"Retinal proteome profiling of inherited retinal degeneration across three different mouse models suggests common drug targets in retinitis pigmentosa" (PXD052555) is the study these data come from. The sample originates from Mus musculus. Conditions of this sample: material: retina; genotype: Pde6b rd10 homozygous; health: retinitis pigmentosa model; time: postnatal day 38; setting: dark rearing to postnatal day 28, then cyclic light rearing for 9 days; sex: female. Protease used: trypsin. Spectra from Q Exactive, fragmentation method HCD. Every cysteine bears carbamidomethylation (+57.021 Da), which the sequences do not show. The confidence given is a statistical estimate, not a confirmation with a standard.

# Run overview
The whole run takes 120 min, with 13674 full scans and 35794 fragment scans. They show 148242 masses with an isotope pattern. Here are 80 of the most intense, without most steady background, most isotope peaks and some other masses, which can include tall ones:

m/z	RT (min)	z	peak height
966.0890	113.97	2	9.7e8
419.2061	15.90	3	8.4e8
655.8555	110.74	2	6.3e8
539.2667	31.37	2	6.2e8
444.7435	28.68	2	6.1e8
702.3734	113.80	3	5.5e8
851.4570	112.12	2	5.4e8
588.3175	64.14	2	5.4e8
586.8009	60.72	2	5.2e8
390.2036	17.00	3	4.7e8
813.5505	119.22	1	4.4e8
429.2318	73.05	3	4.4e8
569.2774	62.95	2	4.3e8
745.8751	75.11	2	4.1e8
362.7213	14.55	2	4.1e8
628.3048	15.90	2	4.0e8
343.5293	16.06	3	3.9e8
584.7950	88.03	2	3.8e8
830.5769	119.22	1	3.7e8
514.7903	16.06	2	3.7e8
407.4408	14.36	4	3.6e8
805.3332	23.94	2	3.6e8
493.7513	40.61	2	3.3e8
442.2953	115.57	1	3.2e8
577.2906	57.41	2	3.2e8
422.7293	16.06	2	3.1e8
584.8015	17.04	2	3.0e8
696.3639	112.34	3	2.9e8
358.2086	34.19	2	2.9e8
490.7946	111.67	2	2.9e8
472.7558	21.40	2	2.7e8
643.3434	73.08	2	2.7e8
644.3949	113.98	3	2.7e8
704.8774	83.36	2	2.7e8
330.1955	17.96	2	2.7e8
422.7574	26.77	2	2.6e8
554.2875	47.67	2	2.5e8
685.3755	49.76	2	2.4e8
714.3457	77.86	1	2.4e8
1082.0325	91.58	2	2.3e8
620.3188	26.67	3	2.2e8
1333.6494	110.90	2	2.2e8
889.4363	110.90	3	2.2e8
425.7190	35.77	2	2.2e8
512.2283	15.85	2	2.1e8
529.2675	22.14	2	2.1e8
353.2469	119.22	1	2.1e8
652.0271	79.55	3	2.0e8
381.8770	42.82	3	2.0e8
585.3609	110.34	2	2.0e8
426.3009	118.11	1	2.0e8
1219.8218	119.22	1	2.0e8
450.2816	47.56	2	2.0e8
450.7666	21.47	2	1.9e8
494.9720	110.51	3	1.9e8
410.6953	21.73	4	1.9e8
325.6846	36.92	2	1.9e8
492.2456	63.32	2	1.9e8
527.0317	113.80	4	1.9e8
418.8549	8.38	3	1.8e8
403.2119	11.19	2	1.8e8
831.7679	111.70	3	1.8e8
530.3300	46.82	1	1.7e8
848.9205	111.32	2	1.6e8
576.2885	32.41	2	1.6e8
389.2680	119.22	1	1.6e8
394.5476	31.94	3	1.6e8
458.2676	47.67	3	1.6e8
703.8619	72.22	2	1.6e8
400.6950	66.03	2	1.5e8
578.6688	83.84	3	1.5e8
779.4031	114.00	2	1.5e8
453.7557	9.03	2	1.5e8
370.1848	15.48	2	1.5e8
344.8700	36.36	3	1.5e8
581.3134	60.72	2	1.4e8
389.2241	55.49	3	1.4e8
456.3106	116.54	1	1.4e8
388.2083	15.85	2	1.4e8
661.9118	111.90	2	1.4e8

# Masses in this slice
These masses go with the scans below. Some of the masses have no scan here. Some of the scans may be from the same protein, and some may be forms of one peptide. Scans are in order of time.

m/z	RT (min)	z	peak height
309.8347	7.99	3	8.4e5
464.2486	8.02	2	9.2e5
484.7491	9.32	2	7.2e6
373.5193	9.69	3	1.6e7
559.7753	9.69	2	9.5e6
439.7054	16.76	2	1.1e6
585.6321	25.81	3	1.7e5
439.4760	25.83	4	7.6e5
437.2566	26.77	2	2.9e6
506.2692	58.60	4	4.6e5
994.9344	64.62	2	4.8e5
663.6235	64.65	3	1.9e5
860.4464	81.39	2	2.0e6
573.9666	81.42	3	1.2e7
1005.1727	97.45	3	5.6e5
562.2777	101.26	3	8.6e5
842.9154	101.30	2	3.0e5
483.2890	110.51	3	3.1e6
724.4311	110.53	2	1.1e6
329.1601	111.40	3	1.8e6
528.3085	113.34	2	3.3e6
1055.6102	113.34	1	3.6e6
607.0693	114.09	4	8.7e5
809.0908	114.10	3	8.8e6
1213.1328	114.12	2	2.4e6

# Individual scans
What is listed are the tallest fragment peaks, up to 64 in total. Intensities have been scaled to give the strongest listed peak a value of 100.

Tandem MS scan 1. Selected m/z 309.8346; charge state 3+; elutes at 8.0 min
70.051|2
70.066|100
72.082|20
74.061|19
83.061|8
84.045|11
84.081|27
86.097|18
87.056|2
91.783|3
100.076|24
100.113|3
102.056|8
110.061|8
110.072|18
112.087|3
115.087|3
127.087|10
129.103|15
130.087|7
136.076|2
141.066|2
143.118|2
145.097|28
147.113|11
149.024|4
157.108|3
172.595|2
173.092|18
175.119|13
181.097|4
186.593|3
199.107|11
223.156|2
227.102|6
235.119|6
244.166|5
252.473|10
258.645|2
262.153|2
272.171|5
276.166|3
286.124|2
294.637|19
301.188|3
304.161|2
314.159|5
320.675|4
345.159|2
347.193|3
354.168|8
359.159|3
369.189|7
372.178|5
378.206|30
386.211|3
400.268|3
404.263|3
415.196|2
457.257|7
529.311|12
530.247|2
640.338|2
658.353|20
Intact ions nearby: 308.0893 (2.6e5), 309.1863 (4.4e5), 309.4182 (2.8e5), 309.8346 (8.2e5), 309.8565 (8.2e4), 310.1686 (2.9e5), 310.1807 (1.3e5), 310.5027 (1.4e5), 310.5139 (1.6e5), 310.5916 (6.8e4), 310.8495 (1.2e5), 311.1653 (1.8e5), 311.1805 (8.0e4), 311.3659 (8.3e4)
Peak identities: 147.11 [y1], 74.06 [y1^2], 244.17 [y2], 400.27 [y3], 529.31 [y4], 658.35 [y5], 378.21 [y6^2], 252.47 [y6^3], 173.09 [b2], 129.10 [y1-H2O], 130.09 [y1-NH3], 640.34 [y5-H2O], 320.68 [y5-H2O^2], 145.10 [a2], 304.16 [precursor-NH3^3], 181.10 [internal TP-H2O], 199.11 [internal TP], 227.10 [internal PE], 415.20 [internal EER], 70.07 [imm(P)], 84.05 [imm(E-H2O)], 84.08 [imm(K-NH3)], 102.06 [imm(E)], 112.09 [imm(R-NH3)]
Call: ATPEERPK
Est. probability: 99%

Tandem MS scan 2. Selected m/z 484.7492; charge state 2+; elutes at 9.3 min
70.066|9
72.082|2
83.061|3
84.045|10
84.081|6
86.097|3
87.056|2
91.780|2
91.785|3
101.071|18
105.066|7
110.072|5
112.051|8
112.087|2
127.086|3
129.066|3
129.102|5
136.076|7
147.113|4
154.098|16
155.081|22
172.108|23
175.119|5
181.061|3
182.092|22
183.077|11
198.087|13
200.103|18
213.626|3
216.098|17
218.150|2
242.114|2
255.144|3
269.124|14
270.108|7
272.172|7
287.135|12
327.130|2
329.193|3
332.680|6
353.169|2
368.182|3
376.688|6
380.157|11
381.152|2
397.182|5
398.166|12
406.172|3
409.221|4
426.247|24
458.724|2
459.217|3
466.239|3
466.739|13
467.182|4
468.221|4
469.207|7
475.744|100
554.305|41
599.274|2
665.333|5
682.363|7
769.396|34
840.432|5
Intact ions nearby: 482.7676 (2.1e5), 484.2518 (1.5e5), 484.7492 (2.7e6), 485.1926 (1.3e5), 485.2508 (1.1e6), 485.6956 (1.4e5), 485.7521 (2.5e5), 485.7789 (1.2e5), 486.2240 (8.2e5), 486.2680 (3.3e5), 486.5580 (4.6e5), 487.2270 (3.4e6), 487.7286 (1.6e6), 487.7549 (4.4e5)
Peak identities: 175.12 [y1], 272.17 [y2], 329.19 [y3], 426.25 [y4], 554.31 [y6], 682.36 [y7], 769.40 [y8], 840.43 [y9], 200.10 [b2], 287.14 [b3], 255.14 [y2-NH3], 409.22 [y4-NH3], 466.24 [y5-NH3], 665.33 [y7-NH3], 376.69 [y8-NH3^2], 182.09 [b2-H2O], 183.08 [b2-NH3], 269.12 [b3-H2O], 270.11 [b3-NH3], 397.18 [b4-H2O], 398.17 [b4-NH3], 468.22 [b5-H2O], 469.21 [b5-NH3], 101.07 [a1], 172.11 [a2], 475.74 [precursor-H2O^2], 127.09 [internal GP-CO], 129.07 [internal AG], 155.08 [internal GP], 198.09 [internal SQ-H2O], 216.10 [internal SQ], 70.07 [imm(P)], 84.05 [imm(Q-NH3)], 112.09 [imm(R-NH3)]
Call: QASQAGPGPR
Est. probability: 99%

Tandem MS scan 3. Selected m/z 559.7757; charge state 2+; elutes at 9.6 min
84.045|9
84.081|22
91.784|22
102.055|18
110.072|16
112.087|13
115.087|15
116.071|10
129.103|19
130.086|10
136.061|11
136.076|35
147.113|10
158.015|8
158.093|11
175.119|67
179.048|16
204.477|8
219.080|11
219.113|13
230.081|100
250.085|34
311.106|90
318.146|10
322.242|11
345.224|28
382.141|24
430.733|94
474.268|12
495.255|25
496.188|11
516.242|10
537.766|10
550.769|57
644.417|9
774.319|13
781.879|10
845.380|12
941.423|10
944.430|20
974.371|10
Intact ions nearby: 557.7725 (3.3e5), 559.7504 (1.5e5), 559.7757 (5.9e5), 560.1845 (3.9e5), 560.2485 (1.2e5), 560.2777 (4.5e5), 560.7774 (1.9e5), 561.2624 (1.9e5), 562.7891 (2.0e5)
Peak identities: 175.12 [y1], 345.22 [y3], 474.27 [y4], 430.73 [y7^2], 495.26 [y8^2], 516.24 [b4], 774.32 [b6], 944.43 [b8], 158.09 [y1-NH3], 102.06 [a1], 550.77 [precursor-H2O^2], 84.05 [imm(E-H2O)], 112.09 [imm(R-NH3)]
Call: EETREEAVR
Est. probability: 99%

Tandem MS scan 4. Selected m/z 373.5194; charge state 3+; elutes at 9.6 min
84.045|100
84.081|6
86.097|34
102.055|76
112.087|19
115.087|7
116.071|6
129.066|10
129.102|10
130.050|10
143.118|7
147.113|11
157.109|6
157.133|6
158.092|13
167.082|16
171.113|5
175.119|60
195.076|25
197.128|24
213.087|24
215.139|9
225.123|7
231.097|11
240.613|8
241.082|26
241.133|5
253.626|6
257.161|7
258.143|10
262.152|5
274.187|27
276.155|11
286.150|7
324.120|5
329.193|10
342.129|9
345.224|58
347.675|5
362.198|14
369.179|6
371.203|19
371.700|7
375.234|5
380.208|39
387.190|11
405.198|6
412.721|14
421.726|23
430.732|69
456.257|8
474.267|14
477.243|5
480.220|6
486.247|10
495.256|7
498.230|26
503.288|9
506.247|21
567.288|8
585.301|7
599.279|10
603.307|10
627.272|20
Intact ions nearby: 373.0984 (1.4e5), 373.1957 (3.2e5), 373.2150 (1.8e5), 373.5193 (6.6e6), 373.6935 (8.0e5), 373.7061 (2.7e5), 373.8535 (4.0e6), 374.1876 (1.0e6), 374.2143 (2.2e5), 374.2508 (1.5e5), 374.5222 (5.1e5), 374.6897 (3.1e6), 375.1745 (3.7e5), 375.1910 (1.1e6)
Same neutral mass as scan 3, in a different charge state and at about the same time. The peaks in common include scan 3's y1, y3, y4, y7^2 and y8^2.
Peak identities: 175.12 [y1], 274.19 [y2], 345.22 [y3], 474.27 [y4], 603.31 [y5], 380.21 [y6^2], 430.73 [y7^2], 495.26 [y8^2], 157.11 [y1-H2O], 158.09 [y1-NH3], 257.16 [y2-NH3], 456.26 [y4-H2O], 585.30 [y5-H2O], 371.20 [y6-H2O^2], 371.70 [y6-NH3^2], 421.73 [y7-H2O^2], 486.25 [y8-H2O^2], 241.08 [b2-H2O], 342.13 [b3-H2O], 498.23 [b4-H2O], 627.27 [b5-H2O], 102.06 [a1], 231.10 [a2], 143.12 [internal AV-CO], 171.11 [internal AV], 286.15 [internal RE], 84.05 [imm(E-H2O)], 112.09 [imm(R-NH3)]
Call: EETREEAVR
Est. probability: 99%

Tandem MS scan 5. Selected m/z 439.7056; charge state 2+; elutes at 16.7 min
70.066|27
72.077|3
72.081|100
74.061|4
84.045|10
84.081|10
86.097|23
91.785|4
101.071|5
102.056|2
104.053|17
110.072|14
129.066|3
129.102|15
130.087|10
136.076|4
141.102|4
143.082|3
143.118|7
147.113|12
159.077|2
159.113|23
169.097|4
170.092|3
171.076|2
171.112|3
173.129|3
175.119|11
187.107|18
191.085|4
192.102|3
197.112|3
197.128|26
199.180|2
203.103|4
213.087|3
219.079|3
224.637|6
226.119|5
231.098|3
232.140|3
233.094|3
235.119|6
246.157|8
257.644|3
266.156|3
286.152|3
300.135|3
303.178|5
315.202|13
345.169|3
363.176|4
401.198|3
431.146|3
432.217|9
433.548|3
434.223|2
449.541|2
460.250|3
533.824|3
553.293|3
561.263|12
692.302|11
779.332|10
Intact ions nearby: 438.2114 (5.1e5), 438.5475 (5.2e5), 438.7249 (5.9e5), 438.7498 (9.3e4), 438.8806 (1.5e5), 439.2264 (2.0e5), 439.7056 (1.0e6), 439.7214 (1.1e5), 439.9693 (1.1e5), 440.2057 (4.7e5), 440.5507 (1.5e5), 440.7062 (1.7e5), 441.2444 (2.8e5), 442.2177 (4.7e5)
Peak identities: 175.12 [y1], 303.18 [y2], 432.22 [y3], 561.26 [y4], 692.30 [y5], 779.33 [y6], 187.11 [b2], 286.15 [y2-NH3], 169.10 [b2-H2O], 300.14 [b3-H2O], 159.11 [a2], 191.09 [internal SM-CO], 219.08 [internal SM], 72.08 [imm(V)], 84.05 [imm(E-H2O)], 101.07 [imm(Q)], 102.06 [imm(E)], 104.05 [imm(M)]
Call: VSMEEQR
Est. probability: 99%

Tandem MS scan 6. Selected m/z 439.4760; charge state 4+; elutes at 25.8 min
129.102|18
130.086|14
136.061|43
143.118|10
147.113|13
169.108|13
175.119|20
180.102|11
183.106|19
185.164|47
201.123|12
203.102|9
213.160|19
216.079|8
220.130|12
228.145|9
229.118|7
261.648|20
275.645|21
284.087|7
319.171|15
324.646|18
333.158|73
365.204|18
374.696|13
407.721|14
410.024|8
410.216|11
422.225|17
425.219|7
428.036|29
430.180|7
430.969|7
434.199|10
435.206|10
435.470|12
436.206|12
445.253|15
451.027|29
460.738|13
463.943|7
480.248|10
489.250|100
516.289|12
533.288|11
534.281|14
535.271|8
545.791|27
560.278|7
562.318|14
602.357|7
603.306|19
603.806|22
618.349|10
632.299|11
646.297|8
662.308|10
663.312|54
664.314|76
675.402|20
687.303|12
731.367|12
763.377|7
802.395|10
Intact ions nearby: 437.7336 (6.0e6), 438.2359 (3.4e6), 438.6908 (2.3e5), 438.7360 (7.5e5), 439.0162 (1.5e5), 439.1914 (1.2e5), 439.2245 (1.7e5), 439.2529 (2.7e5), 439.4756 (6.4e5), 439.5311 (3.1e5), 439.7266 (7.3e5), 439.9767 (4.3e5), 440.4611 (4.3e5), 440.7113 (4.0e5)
Peak identities: 175.12 [y1], 374.70 [y6^2], 410.22 [y7^2], 460.74 [y8^2], 489.25 [y9^2], 545.79 [y10^2], 603.31 [y11^2], 228.15 [b2], 365.20 [b3], 183.11 [b3^2], 422.23 [b4], 275.65 [b5^2], 333.16 [b6^2], 731.37 [y6-NH3], 802.40 [y7-NH3], 480.25 [y9-H2O^2], 203.10 [b4-NH3^2], 324.65 [b6-NH3^2], 603.81 [y11^2+i]
Call: RAHGQDLGTAGSCLRR
Est. probability: 99%

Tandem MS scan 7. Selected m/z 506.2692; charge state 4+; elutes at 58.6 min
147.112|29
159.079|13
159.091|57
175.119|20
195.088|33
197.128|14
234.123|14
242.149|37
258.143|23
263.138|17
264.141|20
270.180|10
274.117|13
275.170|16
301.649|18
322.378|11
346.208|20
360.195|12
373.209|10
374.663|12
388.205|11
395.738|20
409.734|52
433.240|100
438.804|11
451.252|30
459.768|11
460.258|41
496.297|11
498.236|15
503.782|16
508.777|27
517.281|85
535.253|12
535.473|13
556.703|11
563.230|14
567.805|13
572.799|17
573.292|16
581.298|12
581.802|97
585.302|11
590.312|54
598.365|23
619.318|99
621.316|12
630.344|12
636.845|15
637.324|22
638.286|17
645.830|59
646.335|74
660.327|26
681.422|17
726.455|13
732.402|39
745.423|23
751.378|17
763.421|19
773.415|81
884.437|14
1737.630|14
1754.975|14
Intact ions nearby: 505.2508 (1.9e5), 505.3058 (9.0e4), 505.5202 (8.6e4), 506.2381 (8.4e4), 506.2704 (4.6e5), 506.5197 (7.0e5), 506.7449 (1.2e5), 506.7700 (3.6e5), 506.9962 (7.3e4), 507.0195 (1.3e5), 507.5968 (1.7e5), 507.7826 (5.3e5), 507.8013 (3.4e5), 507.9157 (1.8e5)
Peak identities: 147.11 [y1], 275.17 [y2], 346.21 [y3], 433.24 [y4], 619.32 [y5], 732.40 [y6], 195.09 [b2], 409.73 [b8^2], 460.26 [b9^2], 517.28 [b10^2], 581.80 [b11^2], 388.21 [b11^3], 645.83 [b12^2], 258.14 [y2-NH3], 301.65 [y5-NH3^2], 451.25 [b9-H2O^2], 572.80 [b11-H2O^2], 573.29 [b11-NH3^2], 637.32 [b12-NH3^2], 242.15 [internal QL], 274.12 [internal WS], 159.09 [imm(W)], 646.34 [b12^2+i]
Call: HGTLRPGVTNEQLWSAQK
Est. probability: 99%

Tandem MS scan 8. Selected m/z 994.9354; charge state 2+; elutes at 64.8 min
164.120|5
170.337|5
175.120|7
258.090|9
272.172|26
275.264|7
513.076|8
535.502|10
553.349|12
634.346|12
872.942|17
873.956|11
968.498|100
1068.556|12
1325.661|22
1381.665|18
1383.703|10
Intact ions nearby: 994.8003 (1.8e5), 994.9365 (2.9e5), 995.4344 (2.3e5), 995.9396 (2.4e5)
Peak identities: 175.12 [y1], 272.17 [y2], 553.35 [y5], 968.50 [y9], 1381.67 [y13], 258.09 [internal PC]
Call: SSSDACGPCVPASCPALPR
Est. probability: 90%

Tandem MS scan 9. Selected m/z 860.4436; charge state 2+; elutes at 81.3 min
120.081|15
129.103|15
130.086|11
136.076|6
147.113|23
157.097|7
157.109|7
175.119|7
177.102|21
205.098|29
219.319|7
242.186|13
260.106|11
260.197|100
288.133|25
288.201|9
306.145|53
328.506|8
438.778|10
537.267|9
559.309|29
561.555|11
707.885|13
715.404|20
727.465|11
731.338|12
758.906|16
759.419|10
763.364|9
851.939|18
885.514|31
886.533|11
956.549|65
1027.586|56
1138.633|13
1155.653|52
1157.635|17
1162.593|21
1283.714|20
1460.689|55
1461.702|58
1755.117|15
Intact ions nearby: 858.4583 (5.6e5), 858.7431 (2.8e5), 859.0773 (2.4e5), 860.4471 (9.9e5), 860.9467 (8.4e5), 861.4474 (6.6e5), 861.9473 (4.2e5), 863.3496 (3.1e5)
Peak identities: 147.11 [y1], 260.20 [y2], 559.31 [y5], 715.40 [y6], 885.51 [y8], 956.55 [y9], 1027.59 [y10], 1155.65 [y11], 1283.71 [y12], 707.89 [y13^2], 205.10 [b2], 306.15 [b3], 1460.69 [b14], 129.10 [y1-H2O], 130.09 [y1-NH3], 242.19 [y2-H2O], 1138.63 [y11-NH3], 288.13 [b3-H2O], 177.10 [a2], 851.94 [precursor-NH3^2], 260.11 [internal MQ], 120.08 [imm(F)], 1461.70 [b14+i]
Call: GFTMQQAAGLRPSDLK
Est. probability: 99%

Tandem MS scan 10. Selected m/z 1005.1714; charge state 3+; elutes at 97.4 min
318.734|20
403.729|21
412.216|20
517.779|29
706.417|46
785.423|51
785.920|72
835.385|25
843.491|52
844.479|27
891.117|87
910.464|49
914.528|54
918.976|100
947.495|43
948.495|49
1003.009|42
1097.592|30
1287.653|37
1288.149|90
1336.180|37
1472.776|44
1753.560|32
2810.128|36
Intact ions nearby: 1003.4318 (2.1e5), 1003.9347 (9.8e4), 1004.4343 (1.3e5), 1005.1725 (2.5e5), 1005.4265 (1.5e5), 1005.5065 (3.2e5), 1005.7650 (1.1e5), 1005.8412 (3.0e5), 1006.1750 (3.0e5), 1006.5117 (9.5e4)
Peak identities: 706.42 [y6], 843.49 [y7], 914.53 [y8], 1472.78 [y14], 785.42 [y15^2], 918.98 [y18^2], 947.50 [y19^2], 1287.65 [y26^2], 1336.18 [y27^2], 910.46 [y18-NH3^2], 1003.01 [y20-NH3^2], 785.92 [y15^2+i], 1288.15 [y26^2+i]
Call: GLDGPP[Oxidation]GPDGLQGPP[Oxidation]GPP[Oxidation]GTTSVAHGFLITR
Est. probability: 35%
Alternatives: something unlisted 65%

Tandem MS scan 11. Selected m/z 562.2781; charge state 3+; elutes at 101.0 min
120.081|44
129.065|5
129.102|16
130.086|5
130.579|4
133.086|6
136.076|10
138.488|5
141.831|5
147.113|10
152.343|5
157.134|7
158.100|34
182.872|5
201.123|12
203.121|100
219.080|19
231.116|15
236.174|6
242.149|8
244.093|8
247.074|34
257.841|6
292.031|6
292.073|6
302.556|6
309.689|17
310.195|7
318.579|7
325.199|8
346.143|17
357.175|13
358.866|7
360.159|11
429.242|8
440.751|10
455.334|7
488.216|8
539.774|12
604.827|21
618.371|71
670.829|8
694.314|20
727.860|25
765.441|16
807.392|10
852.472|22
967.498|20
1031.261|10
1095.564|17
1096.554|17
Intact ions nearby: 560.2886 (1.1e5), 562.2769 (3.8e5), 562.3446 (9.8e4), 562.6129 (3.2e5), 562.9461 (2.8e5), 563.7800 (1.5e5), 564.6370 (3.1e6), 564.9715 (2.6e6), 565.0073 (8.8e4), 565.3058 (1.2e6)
Peak identities: 147.11 [y1], 618.37 [y5], 309.69 [y5^2], 765.44 [y6], 852.47 [y7], 967.50 [y8], 1095.56 [y9], 604.83 [y10^2], 727.86 [y12^2], 231.12 [b2], 346.14 [b3], 129.10 [y1-H2O], 130.09 [y1-NH3], 539.77 [y9-NH3^2], 203.12 [a2], 219.08 [internal DM-CO], 242.15 [internal LQ], 244.09 [internal QD], 247.07 [internal DM], 325.20 [internal PAR], 357.18 [internal LQD], 360.16 [internal DML], 488.22 [internal DMLQ], 120.08 [imm(F)]
Call: MVDMLQDSFPARFK
Est. probability: 99%

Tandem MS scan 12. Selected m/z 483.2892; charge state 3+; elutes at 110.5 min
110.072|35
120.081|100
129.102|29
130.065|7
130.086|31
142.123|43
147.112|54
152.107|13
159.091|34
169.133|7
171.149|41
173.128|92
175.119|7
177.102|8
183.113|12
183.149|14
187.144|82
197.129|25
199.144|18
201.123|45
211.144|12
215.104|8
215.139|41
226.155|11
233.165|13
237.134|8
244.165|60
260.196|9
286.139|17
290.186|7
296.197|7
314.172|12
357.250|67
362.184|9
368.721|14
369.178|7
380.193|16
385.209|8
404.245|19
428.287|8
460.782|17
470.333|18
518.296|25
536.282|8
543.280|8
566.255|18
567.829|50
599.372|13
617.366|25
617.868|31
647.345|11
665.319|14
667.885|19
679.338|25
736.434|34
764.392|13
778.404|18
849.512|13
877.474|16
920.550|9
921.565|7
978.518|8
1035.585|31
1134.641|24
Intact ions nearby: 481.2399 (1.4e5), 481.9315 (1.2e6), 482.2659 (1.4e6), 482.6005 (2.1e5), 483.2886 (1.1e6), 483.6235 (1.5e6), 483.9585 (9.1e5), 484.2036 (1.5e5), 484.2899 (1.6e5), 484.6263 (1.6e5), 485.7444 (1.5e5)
Peak identities: 147.11 [y1], 260.20 [y2], 357.25 [y3], 470.33 [y4], 599.37 [y5], 736.43 [y6], 368.72 [y6^2], 849.51 [y7], 920.55 [y8], 460.78 [y8^2], 1035.59 [y9], 518.30 [y9^2], 1134.64 [y10], 567.83 [y10^2], 617.37 [y11^2], 667.89 [y12^2], 215.14 [b2], 978.52 [b9], 129.10 [y1-H2O], 130.09 [y1-NH3], 197.13 [b2-H2O], 296.20 [b3-H2O], 187.14 [a2], 171.15 [internal VV-CO], 173.13 [internal TV-CO], 183.11 [internal TV-H2O], 183.15 [internal IP-CO], 199.14 [internal VV], 201.12 [internal TV], 211.14 [internal IP], 215.10 [internal VD], 286.14 [internal VDA], 314.17 [internal VVD], 362.18 [internal LHE-H2O], 380.19 [internal LHE], 385.21 [internal VVDA], 110.07 [imm(H)], 617.87 [y11^2+i]
Call: ITVVDALHEIPLK
Est. probability: 99%

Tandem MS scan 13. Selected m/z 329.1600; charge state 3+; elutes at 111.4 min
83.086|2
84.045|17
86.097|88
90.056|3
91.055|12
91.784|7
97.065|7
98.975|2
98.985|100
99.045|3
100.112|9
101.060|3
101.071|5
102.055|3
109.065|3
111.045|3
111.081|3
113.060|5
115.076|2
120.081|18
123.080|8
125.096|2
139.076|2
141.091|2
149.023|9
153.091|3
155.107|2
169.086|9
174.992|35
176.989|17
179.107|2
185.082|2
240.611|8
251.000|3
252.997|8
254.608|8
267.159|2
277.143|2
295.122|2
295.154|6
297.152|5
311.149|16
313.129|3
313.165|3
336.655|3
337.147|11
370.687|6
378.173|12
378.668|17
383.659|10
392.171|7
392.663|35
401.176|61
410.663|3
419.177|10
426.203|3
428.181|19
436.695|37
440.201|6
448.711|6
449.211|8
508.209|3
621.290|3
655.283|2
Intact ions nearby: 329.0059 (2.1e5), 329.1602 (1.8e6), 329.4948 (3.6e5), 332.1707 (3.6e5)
Peak identities: 337.15 [y5^2], 401.18 [y6^2], 436.70 [y7^2], 655.28 [y5-H2O], 392.17 [y6-H2O^2], 392.66 [y6-NH3^2], 428.18 [y7-NH3^2], 84.05 [imm(Q-NH3)], 86.10 [imm(L/I)], 101.07 [imm(Q)]
Call: LAQTYM[Oxidation]DK
Est. probability: 70%
Alternatives: something unlisted 30%

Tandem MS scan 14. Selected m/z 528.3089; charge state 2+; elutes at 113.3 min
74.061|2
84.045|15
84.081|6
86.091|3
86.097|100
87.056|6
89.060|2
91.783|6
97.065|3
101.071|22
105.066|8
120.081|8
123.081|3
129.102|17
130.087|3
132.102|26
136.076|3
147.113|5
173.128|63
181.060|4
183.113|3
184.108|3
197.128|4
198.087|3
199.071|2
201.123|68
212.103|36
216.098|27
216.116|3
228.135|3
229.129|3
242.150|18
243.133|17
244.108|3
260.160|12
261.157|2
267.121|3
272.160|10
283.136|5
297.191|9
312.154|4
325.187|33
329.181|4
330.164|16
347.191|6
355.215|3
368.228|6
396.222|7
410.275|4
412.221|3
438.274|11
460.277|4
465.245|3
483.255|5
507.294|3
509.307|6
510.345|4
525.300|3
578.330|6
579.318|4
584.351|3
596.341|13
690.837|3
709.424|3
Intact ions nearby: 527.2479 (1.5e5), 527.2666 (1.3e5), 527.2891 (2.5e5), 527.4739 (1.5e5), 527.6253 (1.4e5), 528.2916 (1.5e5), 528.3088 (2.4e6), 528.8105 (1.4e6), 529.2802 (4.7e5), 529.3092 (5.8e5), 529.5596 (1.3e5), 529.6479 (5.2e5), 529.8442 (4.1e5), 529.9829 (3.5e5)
Peak identities: 132.10 [y1], 260.16 [y2], 347.19 [y3], 460.28 [y4], 201.12 [b2], 272.16 [b3], 483.26 [b5], 596.34 [b6], 709.42 [b7], 242.15 [y2-H2O], 243.13 [y2-NH3], 329.18 [y3-H2O], 330.16 [y3-NH3], 183.11 [b2-H2O], 465.25 [b5-H2O], 578.33 [b6-H2O], 579.32 [b6-NH3], 173.13 [a2], 184.11 [internal PN-CO], 198.09 [internal SQ-H2O], 212.10 [internal PN], 216.10 [internal SQ], 228.14 [internal NI], 325.19 [internal PNI], 396.22 [internal LAPN], 438.27 [internal PNIL], 525.30 [internal PNILS], 84.05 [imm(Q-NH3)], 86.10 [imm(L/I)], 87.06 [imm(N)], 101.07 [imm(Q)]
Call: SLAPNILSQL
Est. probability: 99%

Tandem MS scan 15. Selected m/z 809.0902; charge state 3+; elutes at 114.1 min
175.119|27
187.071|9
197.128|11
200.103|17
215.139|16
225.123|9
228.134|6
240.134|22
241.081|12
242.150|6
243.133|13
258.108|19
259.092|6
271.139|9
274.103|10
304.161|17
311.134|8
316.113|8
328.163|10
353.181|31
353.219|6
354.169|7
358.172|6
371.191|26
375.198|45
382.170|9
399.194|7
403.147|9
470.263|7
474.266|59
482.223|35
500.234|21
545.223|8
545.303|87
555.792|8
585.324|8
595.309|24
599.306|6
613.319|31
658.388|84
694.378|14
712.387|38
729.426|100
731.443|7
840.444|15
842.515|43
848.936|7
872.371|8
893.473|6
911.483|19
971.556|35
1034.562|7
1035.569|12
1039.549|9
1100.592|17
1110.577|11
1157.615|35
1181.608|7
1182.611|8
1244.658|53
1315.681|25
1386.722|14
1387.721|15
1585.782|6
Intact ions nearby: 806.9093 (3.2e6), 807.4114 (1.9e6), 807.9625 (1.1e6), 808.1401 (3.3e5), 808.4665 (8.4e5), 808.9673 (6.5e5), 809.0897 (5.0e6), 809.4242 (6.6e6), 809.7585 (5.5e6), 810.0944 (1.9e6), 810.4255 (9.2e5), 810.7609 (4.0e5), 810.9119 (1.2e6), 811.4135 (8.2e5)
Peak identities: 175.12 [y1], 304.16 [y2], 375.20 [y3], 474.27 [y4], 545.30 [y5], 658.39 [y6], 729.43 [y7], 842.52 [y8], 971.56 [y9], 1100.59 [y10], 1157.62 [y11], 1315.68 [y13], 1386.72 [y14], 243.13 [b2], 371.19 [b3], 500.23 [b4], 613.32 [b5], 712.39 [b6], 840.44 [b7], 911.48 [b8], 1039.55 [b9], 1110.58 [b10], 1181.61 [b11], 358.17 [y3-NH3], 225.12 [b2-H2O], 353.18 [b3-H2O], 354.17 [b3-NH3], 482.22 [b4-H2O], 595.31 [b5-H2O], 694.38 [b6-H2O], 893.47 [b8-H2O], 215.14 [a2], 585.32 [a5], 187.07 [internal GE], 200.10 [internal QA], 228.13 [internal VQ], 241.08 [internal EE-H2O], 242.15 [internal LQ], 258.11 [internal QE], 259.09 [internal EE], 271.14 [internal AQA], 274.10 [internal SGE], 316.11 [internal GEE], 328.16 [internal QAQ], 403.15 [internal SGEE], 470.26 [internal QELV], 1182.61 [b11+i], 1387.72 [y14+i]
Call: ELQELVQAQAASGEELALAVAER
Est. probability: 99%

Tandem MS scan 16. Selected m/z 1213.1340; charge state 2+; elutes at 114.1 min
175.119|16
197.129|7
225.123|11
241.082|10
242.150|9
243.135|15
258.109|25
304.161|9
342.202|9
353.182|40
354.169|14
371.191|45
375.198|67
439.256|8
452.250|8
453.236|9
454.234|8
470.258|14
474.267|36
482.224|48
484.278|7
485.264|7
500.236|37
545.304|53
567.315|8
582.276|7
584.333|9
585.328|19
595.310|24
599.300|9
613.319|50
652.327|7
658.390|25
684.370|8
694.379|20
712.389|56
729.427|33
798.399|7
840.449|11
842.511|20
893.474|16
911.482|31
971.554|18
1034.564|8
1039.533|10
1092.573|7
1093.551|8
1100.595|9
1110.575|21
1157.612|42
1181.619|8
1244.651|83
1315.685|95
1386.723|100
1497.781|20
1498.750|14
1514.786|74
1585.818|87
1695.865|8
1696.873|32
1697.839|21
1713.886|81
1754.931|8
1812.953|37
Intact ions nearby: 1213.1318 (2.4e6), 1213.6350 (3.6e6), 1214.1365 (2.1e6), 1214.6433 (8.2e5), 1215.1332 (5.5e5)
The same neutral mass as scan 15, in a different charge state and at about the same time. Recurring here: scan 15's y6, y7, y8, y9, y10, y11, y13 and y14.
Peak identities: 175.12 [y1], 304.16 [y2], 375.20 [y3], 474.27 [y4], 545.30 [y5], 658.39 [y6], 729.43 [y7], 842.51 [y8], 971.55 [y9], 1100.60 [y10], 1157.61 [y11], 1244.65 [y12], 1315.69 [y13], 1386.72 [y14], 1514.79 [y15], 1585.82 [y16], 1713.89 [y17], 1812.95 [y18], 243.14 [b2], 371.19 [b3], 500.24 [b4], 613.32 [b5], 712.39 [b6], 840.45 [b7], 911.48 [b8], 1039.53 [b9], 1110.58 [b10], 1181.62 [b11], 1695.87 [y17-H2O], 225.12 [b2-H2O], 353.18 [b3-H2O], 354.17 [b3-NH3], 482.22 [b4-H2O], 595.31 [b5-H2O], 694.38 [b6-H2O], 893.47 [b8-H2O], 1092.57 [b10-H2O], 1093.55 [b10-NH3], 585.33 [a5], 242.15 [internal LQ], 258.11 [internal QE], 342.20 [internal ELV], 470.26 [internal QELV], 484.28 [internal LQEL]
Call: ELQELVQAQAASGEELALAVAER
Est. probability: 99%

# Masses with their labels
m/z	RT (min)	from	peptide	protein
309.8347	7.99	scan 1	ATPEERPK	G6pdx (or a close relative)
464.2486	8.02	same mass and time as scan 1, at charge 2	ATPEERPK	G6pdx (or a close relative)
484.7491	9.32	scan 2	QASQAGPGPR	Syn1
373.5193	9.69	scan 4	EETREEAVR	Rlbp1
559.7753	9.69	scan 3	EETREEAVR	Rlbp1
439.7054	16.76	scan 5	VSMEEQR	Psmd4
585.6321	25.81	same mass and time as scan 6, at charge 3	RAHGQDLGTAGSCLRR	Col4a5
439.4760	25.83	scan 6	RAHGQDLGTAGSCLRR	Col4a5
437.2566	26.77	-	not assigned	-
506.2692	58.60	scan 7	HGTLRPGVTNEQLWSAQK	Sfxn5
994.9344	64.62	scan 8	SSSDACGPCVPASCPALPR	Igfbp7
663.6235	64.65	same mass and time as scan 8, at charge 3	SSSDACGPCVPASCPALPR	Igfbp7
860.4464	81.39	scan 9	GFTMQQAAGLRPSDLK	Rlbp1
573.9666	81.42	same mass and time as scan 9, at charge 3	GFTMQQAAGLRPSDLK	Rlbp1
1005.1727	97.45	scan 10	GLDGPP[Oxidation]GPDGLQGPP[Oxidation]GPP[Oxidation]GTTSVAHGFLITR (only a guess)	Col4a5, if the peptide is right
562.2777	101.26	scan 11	MVDMLQDSFPARFK	Rlbp1
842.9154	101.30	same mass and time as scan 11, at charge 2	MVDMLQDSFPARFK	Rlbp1
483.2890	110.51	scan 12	ITVVDALHEIPLK	Igfbp7
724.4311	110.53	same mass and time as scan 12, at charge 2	ITVVDALHEIPLK	Igfbp7
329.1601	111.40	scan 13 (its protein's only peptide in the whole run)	LAQTYM[Oxidation]DK (uncertain)	Appbp2, if the peptide is right (rests on one peptide)
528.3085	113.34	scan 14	SLAPNILSQL	Prdx5
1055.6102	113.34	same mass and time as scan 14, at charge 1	SLAPNILSQL	Prdx5
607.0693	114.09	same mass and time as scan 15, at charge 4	ELQELVQAQAASGEELALAVAER	Rlbp1
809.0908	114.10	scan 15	ELQELVQAQAASGEELALAVAER	Rlbp1
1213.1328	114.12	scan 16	ELQELVQAQAASGEELALAVAER	Rlbp1

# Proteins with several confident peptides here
- Scans 3, 4, 9, 11, 15 and 16: 4 peptides of Retinaldehyde-binding protein 1 (Rlbp1, Q9Z275). These scans cover residues 56-87, 206-221 and 223-236 of its 317 residues.
- Scans 8 and 12: 2 peptides of Insulin-like growth factor-binding protein 7 (Igfbp7, Q61581). These scans cover residues 26-44 and 262-274 of its 281 residues.